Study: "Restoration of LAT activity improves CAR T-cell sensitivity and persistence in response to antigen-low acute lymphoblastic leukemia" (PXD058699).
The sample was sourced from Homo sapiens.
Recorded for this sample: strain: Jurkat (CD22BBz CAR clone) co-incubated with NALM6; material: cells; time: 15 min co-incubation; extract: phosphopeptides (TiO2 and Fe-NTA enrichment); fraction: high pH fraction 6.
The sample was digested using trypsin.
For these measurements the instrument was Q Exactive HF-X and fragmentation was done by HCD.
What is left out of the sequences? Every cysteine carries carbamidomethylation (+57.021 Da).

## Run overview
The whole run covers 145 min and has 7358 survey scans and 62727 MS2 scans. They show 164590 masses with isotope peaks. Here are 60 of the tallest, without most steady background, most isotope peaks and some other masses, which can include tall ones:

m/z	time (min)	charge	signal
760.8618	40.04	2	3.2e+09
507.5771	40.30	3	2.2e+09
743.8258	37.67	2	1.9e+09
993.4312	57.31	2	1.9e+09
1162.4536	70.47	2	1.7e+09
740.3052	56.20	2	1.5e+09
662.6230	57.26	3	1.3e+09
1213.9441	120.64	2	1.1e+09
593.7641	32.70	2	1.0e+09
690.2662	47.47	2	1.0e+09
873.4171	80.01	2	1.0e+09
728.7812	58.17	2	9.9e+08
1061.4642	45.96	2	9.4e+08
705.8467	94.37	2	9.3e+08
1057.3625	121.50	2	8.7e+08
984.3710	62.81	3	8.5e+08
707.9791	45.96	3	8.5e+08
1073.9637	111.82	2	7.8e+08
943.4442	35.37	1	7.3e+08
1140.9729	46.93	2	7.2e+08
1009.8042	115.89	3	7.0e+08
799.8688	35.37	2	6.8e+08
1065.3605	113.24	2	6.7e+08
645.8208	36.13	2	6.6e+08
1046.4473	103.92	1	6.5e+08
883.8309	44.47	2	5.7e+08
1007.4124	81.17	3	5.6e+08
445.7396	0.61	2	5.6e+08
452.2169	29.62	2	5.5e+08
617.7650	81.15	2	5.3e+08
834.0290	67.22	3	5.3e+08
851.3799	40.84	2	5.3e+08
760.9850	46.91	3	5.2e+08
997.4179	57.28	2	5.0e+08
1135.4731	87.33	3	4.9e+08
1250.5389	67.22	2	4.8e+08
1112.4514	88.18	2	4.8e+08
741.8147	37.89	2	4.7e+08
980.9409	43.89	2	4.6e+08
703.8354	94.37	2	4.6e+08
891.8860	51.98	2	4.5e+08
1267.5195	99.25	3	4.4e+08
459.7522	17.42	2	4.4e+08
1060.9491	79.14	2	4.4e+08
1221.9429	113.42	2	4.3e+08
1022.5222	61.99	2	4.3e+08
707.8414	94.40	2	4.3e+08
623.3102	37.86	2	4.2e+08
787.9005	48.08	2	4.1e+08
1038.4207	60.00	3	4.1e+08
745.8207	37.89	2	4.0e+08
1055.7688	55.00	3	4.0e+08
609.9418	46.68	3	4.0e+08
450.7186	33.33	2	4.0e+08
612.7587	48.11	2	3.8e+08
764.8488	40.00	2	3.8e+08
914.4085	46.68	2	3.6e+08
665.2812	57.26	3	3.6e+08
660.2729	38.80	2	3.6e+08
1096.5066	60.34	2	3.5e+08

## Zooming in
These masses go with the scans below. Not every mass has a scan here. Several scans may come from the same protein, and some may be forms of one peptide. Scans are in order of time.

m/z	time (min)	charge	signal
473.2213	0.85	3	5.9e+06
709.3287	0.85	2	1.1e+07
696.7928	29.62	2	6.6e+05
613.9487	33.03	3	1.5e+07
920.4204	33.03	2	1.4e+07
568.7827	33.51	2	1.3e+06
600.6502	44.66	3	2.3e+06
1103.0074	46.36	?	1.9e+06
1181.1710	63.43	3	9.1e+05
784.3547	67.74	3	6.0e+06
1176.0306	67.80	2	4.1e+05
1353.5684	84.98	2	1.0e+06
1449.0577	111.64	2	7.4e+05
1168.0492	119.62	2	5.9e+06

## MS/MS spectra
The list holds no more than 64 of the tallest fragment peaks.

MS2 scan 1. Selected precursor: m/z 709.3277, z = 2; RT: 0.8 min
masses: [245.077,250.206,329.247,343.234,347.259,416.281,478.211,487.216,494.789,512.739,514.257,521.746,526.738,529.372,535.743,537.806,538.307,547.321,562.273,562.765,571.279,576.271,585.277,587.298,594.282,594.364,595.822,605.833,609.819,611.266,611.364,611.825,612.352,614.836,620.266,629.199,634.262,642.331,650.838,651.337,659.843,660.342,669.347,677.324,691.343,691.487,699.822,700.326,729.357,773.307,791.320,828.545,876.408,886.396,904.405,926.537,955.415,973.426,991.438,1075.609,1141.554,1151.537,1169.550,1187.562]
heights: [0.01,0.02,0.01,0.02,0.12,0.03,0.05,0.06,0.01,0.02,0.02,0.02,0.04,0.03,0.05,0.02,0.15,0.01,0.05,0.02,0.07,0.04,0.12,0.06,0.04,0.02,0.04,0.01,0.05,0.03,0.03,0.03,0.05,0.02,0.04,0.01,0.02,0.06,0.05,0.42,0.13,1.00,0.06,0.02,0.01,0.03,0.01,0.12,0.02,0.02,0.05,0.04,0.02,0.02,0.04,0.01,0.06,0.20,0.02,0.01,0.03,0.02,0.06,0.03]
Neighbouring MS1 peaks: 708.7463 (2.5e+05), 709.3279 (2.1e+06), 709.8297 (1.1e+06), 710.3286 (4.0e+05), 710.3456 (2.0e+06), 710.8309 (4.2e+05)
First choice: EDSCHR(+6)LS(ph)PVK(+4) 0.90
Peak annotations: 245.08 b2, 250.21 y2, 329.25 y3-H2O, 347.26 y3, 416.28 y4-H3PO4, 487.22 b8-H3PO4++, 494.79 y8-H3PO4++, 514.26 y4, 535.74 b9-H3PO4++, 538.31 y9-H3PO4++, 585.28 b10-H3PO4++, 587.30 y9++, 595.82 y10-H3PO4++, 629.20 b5, 634.26 b10++, 660.34 precursor-H3PO4++, 691.49 y6-H3PO4, 700.33 precursor-H2O++, 773.31 b6-H2O, 791.32 b6, 828.55 y7-H3PO4, 876.41 a7, 886.40 b7-H2O, 904.41 b7, 973.43 b8-H3PO4, 1075.61 y9-H3PO4, 1169.55 b10-H3PO4

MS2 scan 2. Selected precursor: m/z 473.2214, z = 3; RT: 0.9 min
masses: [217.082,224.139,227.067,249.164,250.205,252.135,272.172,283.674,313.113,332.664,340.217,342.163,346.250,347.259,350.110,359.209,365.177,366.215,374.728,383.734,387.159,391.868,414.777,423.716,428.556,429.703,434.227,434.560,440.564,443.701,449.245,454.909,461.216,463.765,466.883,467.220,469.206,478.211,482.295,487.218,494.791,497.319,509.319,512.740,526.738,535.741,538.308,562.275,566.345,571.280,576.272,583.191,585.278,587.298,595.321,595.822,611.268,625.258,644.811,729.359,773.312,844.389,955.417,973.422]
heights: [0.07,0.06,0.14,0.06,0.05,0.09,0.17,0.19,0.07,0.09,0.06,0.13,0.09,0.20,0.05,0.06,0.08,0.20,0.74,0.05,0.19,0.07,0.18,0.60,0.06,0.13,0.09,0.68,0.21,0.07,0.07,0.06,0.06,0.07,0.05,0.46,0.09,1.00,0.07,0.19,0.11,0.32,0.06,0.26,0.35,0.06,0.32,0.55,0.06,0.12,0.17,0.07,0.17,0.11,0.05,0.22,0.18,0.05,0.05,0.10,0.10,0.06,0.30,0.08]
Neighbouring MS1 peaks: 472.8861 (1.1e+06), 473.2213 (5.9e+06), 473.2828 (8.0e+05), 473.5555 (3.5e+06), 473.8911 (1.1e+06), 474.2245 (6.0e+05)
Same neutral mass as scan 1, at another charge and at about the same time. Recurring here: that scan's y2, y3 and y9++.
First choice: EDSCHR(+6)LS(ph)PVK(+4) 0.90
Peak annotations: 217.08 a2, 227.07 b2-H2O, 250.21 y2, 346.25 y6-H3PO4++, 347.26 y3, 387.16 b6-H2O++, 391.87 y9+++, 414.78 y7-H3PO4++, 440.56 precursor-H3PO4+++, 443.70 b7-H2O++, 463.77 y7++, 467.22 precursor-H2O+++, 487.22 b8-H3PO4++, 494.79 y8-H3PO4++, 535.74 b9-H3PO4++, 538.31 y9-H3PO4++, 585.28 b10-H3PO4++, 587.30 y9++, 595.82 y10-H3PO4++, 625.26 b10-H2O++, 644.81 y10++, 773.31 b6-H2O, 973.42 b8-H3PO4

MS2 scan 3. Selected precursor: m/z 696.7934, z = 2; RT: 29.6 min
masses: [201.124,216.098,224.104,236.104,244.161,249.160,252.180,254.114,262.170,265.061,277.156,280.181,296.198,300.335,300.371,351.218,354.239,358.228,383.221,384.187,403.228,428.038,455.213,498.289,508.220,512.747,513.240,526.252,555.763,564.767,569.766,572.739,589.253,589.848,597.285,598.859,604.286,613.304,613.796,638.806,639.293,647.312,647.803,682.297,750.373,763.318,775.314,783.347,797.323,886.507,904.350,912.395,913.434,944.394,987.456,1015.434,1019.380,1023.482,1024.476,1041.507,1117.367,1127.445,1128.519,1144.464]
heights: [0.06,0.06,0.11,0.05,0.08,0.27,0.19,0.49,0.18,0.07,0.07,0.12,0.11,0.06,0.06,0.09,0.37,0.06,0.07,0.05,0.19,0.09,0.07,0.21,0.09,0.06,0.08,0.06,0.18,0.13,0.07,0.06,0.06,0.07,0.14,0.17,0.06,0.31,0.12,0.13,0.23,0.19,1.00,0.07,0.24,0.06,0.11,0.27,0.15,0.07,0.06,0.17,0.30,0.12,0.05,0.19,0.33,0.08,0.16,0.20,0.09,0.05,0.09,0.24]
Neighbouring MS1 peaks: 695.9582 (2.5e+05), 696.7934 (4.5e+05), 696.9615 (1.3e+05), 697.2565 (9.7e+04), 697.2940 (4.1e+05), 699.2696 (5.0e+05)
First choice: S(ph)PSQYHDFAEK(+4) 0.65; else SPS(ph)QYHDFAEK(+4) 0.30
Same sequence; the site is what is uncertain.
Peak annotations, assuming the first: 216.10 SQ internal, 254.11 b3-H3PO4, 262.17 y2-H2O, 265.06 b2, 280.18 y2, 351.22 y3, 498.29 y4, 508.22 b9-H3PO4++, 512.75 y8-NH3++, 555.76 y9-H2O++, 564.77 y9++, 572.74 b10-H3PO4++, 604.29 y10-H2O++, 613.30 y5, 647.80 precursor-H3PO4++, 682.30 b6-H3PO4, 750.37 y6, 797.32 b7-H3PO4, 913.43 y7, 944.39 b8-H3PO4, 1015.43 b9-H3PO4, 1023.48 y8-H2O, 1024.48 y8-NH3, 1041.51 y8, 1128.52 y9, 1144.46 b10-H3PO4

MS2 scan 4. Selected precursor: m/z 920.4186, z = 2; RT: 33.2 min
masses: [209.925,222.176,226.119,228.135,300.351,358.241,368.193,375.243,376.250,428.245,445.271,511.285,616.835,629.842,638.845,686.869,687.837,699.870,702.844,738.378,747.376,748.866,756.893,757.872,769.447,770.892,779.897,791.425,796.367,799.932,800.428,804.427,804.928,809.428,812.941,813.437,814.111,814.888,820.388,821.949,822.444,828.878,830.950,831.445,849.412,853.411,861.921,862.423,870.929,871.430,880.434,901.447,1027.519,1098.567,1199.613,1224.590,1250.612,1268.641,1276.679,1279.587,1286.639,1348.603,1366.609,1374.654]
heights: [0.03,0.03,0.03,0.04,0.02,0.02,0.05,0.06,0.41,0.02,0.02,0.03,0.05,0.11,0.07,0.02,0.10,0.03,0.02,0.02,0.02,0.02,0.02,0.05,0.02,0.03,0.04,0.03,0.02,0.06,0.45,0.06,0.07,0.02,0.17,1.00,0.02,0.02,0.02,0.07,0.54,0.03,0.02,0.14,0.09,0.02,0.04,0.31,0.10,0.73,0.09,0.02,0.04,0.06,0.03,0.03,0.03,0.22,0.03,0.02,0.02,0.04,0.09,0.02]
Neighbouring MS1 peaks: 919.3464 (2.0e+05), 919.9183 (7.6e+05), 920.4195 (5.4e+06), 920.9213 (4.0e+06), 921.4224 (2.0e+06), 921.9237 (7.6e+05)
First choice: LNAS(ph)PAAR(+6)EEATS(ph)PGAK(+4) 0.98
Peak annotations: 222.18 y2, 226.12 PGA internal, 228.14 b2, 358.24 y4-H2O, 368.19 b4-H3PO4, 376.25 y4, 445.27 y5-H3PO4, 638.85 y13-H3PO4++, 687.84 y13++, 757.87 y15-H3PO4++, 769.45 b8-H3PO4, 796.37 b16-H3PO4++, 814.89 y16-H3PO4++, 849.41 b8-H2O, 871.43 precursor-H3PO4++, 1027.52 b10-H3PO4, 1098.57 b11-H3PO4, 1199.61 b12-H3PO4, 1276.68 y13-H3PO4, 1279.59 b12-H2O, 1366.61 b13-H3PO4

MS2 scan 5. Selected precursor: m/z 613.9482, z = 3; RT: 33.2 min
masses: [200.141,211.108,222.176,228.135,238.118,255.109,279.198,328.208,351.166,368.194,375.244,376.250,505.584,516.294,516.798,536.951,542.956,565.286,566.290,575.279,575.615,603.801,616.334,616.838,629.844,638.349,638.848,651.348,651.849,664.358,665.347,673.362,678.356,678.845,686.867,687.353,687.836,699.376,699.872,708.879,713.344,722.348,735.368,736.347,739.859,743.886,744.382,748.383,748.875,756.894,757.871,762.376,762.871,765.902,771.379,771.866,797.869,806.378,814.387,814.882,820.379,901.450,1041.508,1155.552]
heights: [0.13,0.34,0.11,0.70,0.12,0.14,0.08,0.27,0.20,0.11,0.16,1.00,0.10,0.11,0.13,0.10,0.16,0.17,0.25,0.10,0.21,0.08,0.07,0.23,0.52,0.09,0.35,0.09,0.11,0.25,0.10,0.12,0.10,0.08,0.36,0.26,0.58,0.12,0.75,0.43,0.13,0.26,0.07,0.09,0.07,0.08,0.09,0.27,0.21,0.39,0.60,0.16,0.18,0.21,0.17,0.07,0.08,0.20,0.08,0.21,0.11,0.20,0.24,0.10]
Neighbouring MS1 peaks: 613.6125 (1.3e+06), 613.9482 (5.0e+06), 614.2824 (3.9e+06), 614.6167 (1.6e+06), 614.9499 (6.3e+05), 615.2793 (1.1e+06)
Same neutral mass as scan 4, at another charge and at about the same time. Shared peaks include that scan's b2, y2, y4 and y13++.
First choice: LNAS(ph)PAAR(+6)EEATS(ph)PGAK(+4) 0.65; else LNAS(ph)PAAR(+6)EEAT(ph)SPGAK(+4) 0.35
Same sequence; the site is what is uncertain.
Peak annotations, assuming the first: 200.14 a2, 211.11 b2-NH3, 222.18 y2, 228.14 b2, 279.20 y3, 368.19 b4-H3PO4, 376.25 y4, 603.80 y11++, 638.85 y13-H3PO4++, 687.84 y13++, 722.35 y14-H3PO4++, 757.87 y15-H3PO4++, 814.88 y16-H3PO4++

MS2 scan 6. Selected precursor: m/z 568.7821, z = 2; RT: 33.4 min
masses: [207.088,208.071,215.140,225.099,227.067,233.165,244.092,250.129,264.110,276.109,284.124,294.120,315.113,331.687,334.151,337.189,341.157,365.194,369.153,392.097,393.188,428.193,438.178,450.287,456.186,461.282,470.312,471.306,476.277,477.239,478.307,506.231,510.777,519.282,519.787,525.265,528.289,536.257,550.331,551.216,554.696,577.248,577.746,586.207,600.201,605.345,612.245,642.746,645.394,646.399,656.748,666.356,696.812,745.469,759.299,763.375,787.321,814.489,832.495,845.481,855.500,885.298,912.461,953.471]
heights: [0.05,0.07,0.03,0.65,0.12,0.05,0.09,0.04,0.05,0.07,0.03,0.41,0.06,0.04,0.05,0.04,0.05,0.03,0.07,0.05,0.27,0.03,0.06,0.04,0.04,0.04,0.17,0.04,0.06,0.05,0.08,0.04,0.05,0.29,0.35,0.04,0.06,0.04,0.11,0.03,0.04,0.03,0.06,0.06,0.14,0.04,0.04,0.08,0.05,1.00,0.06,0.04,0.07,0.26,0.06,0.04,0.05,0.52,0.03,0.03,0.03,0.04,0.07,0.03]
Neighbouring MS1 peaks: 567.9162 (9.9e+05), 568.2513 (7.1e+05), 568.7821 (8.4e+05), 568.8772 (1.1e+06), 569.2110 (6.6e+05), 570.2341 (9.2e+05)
First choice: SHS(ph)VPAPSIR(+6) 0.99
Peak annotations: 207.09 b2-H2O, 225.10 b2, 294.12 b3-H3PO4, 392.10 b3, 393.19 b4-H3PO4, 461.28 y4-NH3, 476.28 y9-H3PO4++, 478.31 y4, 519.79 precursor-H3PO4++, 525.27 y9++, 646.40 y6, 745.47 y7, 814.49 y8-H3PO4, 912.46 y8

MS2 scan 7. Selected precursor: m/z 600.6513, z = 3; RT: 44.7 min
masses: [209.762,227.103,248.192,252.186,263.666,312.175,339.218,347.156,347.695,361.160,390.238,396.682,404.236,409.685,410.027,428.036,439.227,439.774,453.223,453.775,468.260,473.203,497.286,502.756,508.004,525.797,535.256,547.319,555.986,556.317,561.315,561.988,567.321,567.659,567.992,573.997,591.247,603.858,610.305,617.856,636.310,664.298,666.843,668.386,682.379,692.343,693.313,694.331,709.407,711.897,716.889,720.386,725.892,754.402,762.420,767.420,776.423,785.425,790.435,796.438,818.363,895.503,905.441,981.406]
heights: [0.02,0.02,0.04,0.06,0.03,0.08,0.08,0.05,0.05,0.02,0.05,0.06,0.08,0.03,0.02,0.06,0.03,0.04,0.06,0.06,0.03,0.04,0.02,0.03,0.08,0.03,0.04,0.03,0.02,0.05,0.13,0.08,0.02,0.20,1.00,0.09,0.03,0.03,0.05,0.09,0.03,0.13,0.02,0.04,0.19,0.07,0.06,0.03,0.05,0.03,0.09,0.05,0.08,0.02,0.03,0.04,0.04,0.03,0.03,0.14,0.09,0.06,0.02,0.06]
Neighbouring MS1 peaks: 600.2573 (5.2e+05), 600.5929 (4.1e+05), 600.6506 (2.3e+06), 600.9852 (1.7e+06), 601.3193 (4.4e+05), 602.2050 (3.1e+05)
First choice: GR(+6)GS(ph)R(+6)DALVSGALESTK(+4) 0.99
Peak annotations: 252.19 y2, 312.18 b6-H3PO4++, 339.22 y3, 347.70 b7-H3PO4++, 361.16 b6++, 396.68 b7++, 404.24 b8-H3PO4++, 453.22 b8++, 453.78 b9-H3PO4++, 468.26 y4, 497.29 b10-H3PO4++, 502.76 b9++, 525.80 b11-H3PO4++, 561.32 b12-H3PO4++, 567.99 precursor-H3PO4+++, 610.31 b12++, 617.86 b13-H3PO4++, 666.84 b13++, 682.38 b14-H3PO4++, 709.41 y7, 725.89 b15-H3PO4++, 776.42 b16-H3PO4++, 796.44 y8, 895.50 y9, 905.44 b8

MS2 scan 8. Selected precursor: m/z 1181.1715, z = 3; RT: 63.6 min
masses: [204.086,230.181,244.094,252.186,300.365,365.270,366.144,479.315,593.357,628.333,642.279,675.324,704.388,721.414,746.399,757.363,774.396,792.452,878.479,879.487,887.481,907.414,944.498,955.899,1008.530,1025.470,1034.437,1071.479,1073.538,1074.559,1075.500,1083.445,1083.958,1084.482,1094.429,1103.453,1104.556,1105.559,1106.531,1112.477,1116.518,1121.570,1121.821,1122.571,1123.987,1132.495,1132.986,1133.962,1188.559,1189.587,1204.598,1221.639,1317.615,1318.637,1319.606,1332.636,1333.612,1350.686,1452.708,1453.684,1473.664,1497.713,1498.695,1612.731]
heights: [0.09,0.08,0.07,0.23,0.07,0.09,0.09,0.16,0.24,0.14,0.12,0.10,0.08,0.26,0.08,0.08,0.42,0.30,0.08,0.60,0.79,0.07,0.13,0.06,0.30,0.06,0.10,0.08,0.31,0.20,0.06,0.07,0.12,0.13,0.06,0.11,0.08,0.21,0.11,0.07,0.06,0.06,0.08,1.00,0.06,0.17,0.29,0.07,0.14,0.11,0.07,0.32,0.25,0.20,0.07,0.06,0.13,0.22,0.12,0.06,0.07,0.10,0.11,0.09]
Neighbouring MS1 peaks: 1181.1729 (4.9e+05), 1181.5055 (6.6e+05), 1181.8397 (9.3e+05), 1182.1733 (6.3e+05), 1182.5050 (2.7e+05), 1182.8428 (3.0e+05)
First choice: K(+4)PDSENVLGEDESS(ph)DDQDM(ox)EVNESAQNNLTK(+4) 0.55; else K(+4)PDSENVLGEDES(ph)SDDQDM(ox)EVNESAQNNLTK(+4) 0.40
Same sequence; the site is what is uncertain.
Peak annotations, assuming the first: 230.18 b2, 244.09 EN internal, 252.19 y2, 365.27 y3, 479.32 y4, 593.36 y5, 675.32 b6, 704.39 y6-NH3, 721.41 y6, 746.40 a7, 757.36 b7-NH3, 774.40 b7, 792.45 y7, 879.49 y8, 887.48 b8, 944.50 b9, 1008.53 y9, 1073.54 b10, 1104.56 y10-H2O, 1105.56 y10-NH3, 1122.57 y10, 1188.56 b11, 1204.60 y11-NH3, 1221.64 y11, 1317.62 b12, 1350.69 y12, 1473.66 b14-H3PO4, 1497.71 y13, 1612.73 y14

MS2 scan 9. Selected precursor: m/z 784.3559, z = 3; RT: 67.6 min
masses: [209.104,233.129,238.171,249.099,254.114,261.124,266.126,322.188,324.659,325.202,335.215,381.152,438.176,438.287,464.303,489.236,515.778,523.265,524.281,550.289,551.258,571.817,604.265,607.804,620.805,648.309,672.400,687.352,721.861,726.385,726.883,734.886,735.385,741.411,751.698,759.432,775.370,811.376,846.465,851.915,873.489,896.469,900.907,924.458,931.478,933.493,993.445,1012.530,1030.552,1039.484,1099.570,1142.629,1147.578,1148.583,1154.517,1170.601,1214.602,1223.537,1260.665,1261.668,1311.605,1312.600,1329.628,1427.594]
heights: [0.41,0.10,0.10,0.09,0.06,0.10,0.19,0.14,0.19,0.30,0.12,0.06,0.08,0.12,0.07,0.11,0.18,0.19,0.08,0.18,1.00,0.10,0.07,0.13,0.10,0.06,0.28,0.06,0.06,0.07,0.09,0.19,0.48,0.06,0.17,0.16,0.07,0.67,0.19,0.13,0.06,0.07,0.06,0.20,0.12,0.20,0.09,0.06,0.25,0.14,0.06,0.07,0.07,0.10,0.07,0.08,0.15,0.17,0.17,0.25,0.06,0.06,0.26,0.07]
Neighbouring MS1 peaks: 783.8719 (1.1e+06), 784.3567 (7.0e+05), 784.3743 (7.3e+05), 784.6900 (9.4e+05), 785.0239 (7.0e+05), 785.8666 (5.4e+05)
First choice: HQDGLPYIDDS(ph)PSSSPHLSSK(+4) 0.99
Peak annotations: 233.13 PY-CO internal, 238.17 y2, 249.10 b2-NH3, 261.12 PY internal, 266.13 b2, 324.66 b6++, 325.20 y3, 381.15 b3, 438.18 b4, 438.29 y4, 489.24 PYID internal, 515.78 y10++, 523.27 a5, 550.29 y11-H3PO4++, 551.26 b5, 604.27 PYIDD internal, 607.80 y12-H3PO4++, 648.31 b6, 672.40 y6, 721.86 y14-H3PO4++, 741.41 y7-H2O, 751.70 precursor-H3PO4+++, 759.43 y7, 811.38 b7, 846.47 y8, 851.92 y16-H3PO4++, 896.47 a8, 900.91 y16++, 924.46 b8, 933.49 y9, 1012.53 y10-H2O, 1030.55 y10, 1039.48 b9, 1099.57 y11-H3PO4, 1154.52 b10, 1214.60 y12-H3PO4, 1223.54 b11-H3PO4, 1329.63 y13-H3PO4, 1427.59 y13

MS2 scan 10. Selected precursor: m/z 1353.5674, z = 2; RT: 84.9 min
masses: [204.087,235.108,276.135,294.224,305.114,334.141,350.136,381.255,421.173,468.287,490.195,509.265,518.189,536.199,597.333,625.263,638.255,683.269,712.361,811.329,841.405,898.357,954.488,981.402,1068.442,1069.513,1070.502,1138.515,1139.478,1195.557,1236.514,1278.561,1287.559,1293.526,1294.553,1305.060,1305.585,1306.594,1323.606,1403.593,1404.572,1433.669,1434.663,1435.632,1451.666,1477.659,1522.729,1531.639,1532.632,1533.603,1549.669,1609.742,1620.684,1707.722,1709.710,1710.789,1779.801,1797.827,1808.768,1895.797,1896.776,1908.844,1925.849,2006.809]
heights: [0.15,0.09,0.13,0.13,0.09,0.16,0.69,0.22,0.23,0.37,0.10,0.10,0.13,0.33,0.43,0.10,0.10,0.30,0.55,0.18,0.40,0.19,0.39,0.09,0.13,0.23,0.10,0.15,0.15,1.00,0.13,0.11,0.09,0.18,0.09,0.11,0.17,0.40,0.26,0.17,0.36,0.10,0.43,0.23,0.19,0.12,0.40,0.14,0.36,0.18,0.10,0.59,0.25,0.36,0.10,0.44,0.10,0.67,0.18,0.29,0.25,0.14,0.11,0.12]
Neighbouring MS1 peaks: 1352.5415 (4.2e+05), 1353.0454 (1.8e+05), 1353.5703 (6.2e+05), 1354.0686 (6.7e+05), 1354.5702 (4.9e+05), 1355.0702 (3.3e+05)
First choice: DAYADFQSTSAQQGS(ph)DLEDESSLR(+6) 0.99
Peak annotations: 235.11 AY internal, 276.14 FQ internal, 294.22 y2, 334.14 ADF internal, 350.14 b3, 381.26 y3, 421.17 b4, 468.29 y4, 518.19 b5-H2O, 536.20 b5, 597.33 y5, 683.27 b6, 712.36 y6, 811.33 b7, 841.41 y7, 898.36 b8, 954.49 y8, 981.40 b9-H2O, 1068.44 b10-H2O, 1069.51 y9, 1139.48 b11-H2O, 1195.56 y11-H3PO4, 1236.51 y10, 1293.53 y11, 1323.61 y12-H3PO4, 1403.59 y12-H2O, 1404.57 y12-NH3, 1451.67 y13-H3PO4, 1522.73 y14-H3PO4, 1531.64 y13-H2O, 1532.63 y13-NH3, 1549.67 y13, 1609.74 y15-H3PO4, 1620.68 y14, 1707.72 y15, 1710.79 y16-H3PO4, 1797.83 y17-H3PO4, 1808.77 y16, 1895.80 y17, 1896.78 b18-H3PO4, 2006.81 y18-NH3

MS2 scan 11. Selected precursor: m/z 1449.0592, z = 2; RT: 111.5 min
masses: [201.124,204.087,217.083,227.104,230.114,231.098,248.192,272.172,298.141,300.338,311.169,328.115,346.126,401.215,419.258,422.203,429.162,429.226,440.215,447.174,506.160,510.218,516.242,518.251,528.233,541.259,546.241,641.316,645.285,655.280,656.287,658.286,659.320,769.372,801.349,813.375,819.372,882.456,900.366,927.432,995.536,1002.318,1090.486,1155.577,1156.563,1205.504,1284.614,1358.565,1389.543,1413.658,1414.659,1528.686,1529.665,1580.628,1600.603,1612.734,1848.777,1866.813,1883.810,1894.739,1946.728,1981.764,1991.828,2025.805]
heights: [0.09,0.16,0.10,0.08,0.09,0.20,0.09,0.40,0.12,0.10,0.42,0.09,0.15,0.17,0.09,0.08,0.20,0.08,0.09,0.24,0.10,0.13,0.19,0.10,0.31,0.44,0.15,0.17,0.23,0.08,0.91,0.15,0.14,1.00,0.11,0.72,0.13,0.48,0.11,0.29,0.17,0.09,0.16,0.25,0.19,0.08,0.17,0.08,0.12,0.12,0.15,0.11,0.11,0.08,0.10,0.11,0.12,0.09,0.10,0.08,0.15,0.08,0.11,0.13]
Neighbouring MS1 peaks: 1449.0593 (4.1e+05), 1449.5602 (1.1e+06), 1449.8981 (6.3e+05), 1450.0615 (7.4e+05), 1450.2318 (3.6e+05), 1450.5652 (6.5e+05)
First choice: TEDTVLCS(ph)S(ph)DTDEECLIIDTECK(+4) 0.55; else TEDTVLCSS(ph)DT(ph)DEECLIIDTECK(+4) 0.25; else TEDTVLCS(ph)SDT(ph)DEECLIIDTECK(+4) 0.20
Same sequence; the site is what is uncertain.
Peak annotations, assuming the first: 201.12 TV internal, 217.08 DT internal, 231.10 b2, 311.17 y2, 328.12 b3-H2O, 346.13 b3, 422.20 y3-H2O, 429.16 b4-H2O, 440.22 y3, 447.17 b4, 506.16 DTEC internal, 528.23 b5-H2O, 541.26 y4, 546.24 b5, 641.32 b6-H2O, 656.29 y5, 659.32 b6, 769.37 y6, 801.35 b7-H2O, 882.46 y7, 995.54 y8, 1155.58 y9, 1284.61 y10, 1413.66 y11, 1414.66 y11 M+1, 1528.69 y12, 1894.74 y15-NH3

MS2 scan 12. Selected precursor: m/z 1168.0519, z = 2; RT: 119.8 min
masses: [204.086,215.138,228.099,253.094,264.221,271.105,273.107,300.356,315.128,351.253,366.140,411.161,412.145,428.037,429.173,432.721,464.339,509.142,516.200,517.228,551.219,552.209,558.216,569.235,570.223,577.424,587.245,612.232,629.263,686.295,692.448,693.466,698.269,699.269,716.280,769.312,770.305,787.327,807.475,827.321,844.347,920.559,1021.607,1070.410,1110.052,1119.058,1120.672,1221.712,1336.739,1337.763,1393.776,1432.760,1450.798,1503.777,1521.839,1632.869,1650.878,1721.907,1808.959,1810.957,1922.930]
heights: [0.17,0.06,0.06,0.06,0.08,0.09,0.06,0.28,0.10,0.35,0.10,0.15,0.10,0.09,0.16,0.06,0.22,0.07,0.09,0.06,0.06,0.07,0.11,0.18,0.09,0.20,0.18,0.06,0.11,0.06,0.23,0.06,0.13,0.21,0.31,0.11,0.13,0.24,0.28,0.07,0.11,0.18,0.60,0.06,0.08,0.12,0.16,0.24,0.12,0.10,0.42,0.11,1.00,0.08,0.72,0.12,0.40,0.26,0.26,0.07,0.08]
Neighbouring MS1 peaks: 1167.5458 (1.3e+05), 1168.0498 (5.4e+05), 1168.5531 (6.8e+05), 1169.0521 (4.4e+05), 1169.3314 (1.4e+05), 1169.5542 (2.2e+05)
First choice: SAS(ph)SNSAEAGGDTVTLDDILSLK(+4) 0.70; else SASS(ph)NSAEAGGDTVTLDDILSLK(+4) 0.15; else S(ph)ASSNSAEAGGDTVTLDDILSLK(+4) 0.10
Same sequence; the site is what is uncertain.
Peak annotations, assuming the first: 215.14 TL internal, 228.10 b3-H3PO4, 264.22 y2, 315.13 b4-H3PO4, 351.25 y3, 429.17 b5-H3PO4, 464.34 y4, 509.14 b5-H2O, 516.20 b6-H3PO4, 577.42 y5, 587.25 b7-H3PO4, 692.45 y6, 716.28 b8-H3PO4, 787.33 b9-H3PO4, 807.48 y7, 844.35 b10-H3PO4, 920.56 y8, 1021.61 y9, 1119.06 precursor-H3PO4++, 1120.67 y10, 1221.71 y11, 1336.74 y12, 1393.78 y13, 1432.76 y14-H2O, 1450.80 y14, 1521.84 y15, 1632.87 y16-H2O, 1650.88 y16, 1721.91 y17, 1808.96 y18

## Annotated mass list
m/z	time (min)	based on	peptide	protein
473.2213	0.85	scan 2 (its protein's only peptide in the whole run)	EDSCHR(+6)LS(ph)PVK(+4)	LRCH1 (rests on one peptide)
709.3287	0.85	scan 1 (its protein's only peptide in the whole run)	EDSCHR(+6)LS(ph)PVK(+4)	LRCH1 (rests on one peptide)
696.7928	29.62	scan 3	S(ph)PSQYHDFAEK(+4) (site uncertain)	TCF20
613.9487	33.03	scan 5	LNAS(ph)PAAR(+6)EEATS(ph)PGAK(+4) (site uncertain)	TCF20
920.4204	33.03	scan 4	LNAS(ph)PAAR(+6)EEATS(ph)PGAK(+4)	TCF20
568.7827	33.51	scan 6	SHS(ph)VPAPSIR(+6)	PNPLA7
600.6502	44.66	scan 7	GR(+6)GS(ph)R(+6)DALVSGALESTK(+4)	BCR
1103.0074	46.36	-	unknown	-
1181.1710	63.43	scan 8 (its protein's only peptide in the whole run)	K(+4)PDSENVLGEDESS(ph)DDQDM(ox)EVNESAQNNLTK(+4) (site uncertain)	MFSD11 (rests on one peptide)
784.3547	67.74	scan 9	HQDGLPYIDDS(ph)PSSSPHLSSK(+4)	BCR
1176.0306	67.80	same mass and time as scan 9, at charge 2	HQDGLPYIDDS(ph)PSSSPHLSSK(+4)	BCR
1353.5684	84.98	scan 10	DAYADFQSTSAQQGS(ph)DLEDESSLR(+6)	PNPLA7
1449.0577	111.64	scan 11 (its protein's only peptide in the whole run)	TEDTVLCS(ph)S(ph)DTDEECLIIDTECK(+4) (site uncertain)	ICE2 (rests on one peptide)
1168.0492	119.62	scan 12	SAS(ph)SNSAEAGGDTVTLDDILSLK(+4) (site uncertain)	TCF20

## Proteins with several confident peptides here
- Scans 3, 4, 5 and 12: 3 peptides of Transcription factor 20 (TCF20, Q9UGU0). These scans cover residues 571-587, 1005-1015 and 1367-1389 of its 1960 residues.
- Scans 6 and 10: 2 peptides of Patatin-like phospholipase domain-containing protein 7 (PNPLA7, Q6ZV29). These scans cover residues 353-362 and 1274-1297 of its 1317 residues.
- Scans 7 and 9: 2 peptides of Breakpoint cluster region protein (BCR, P11274). These scans cover residues 449-486 of its 1271 residues.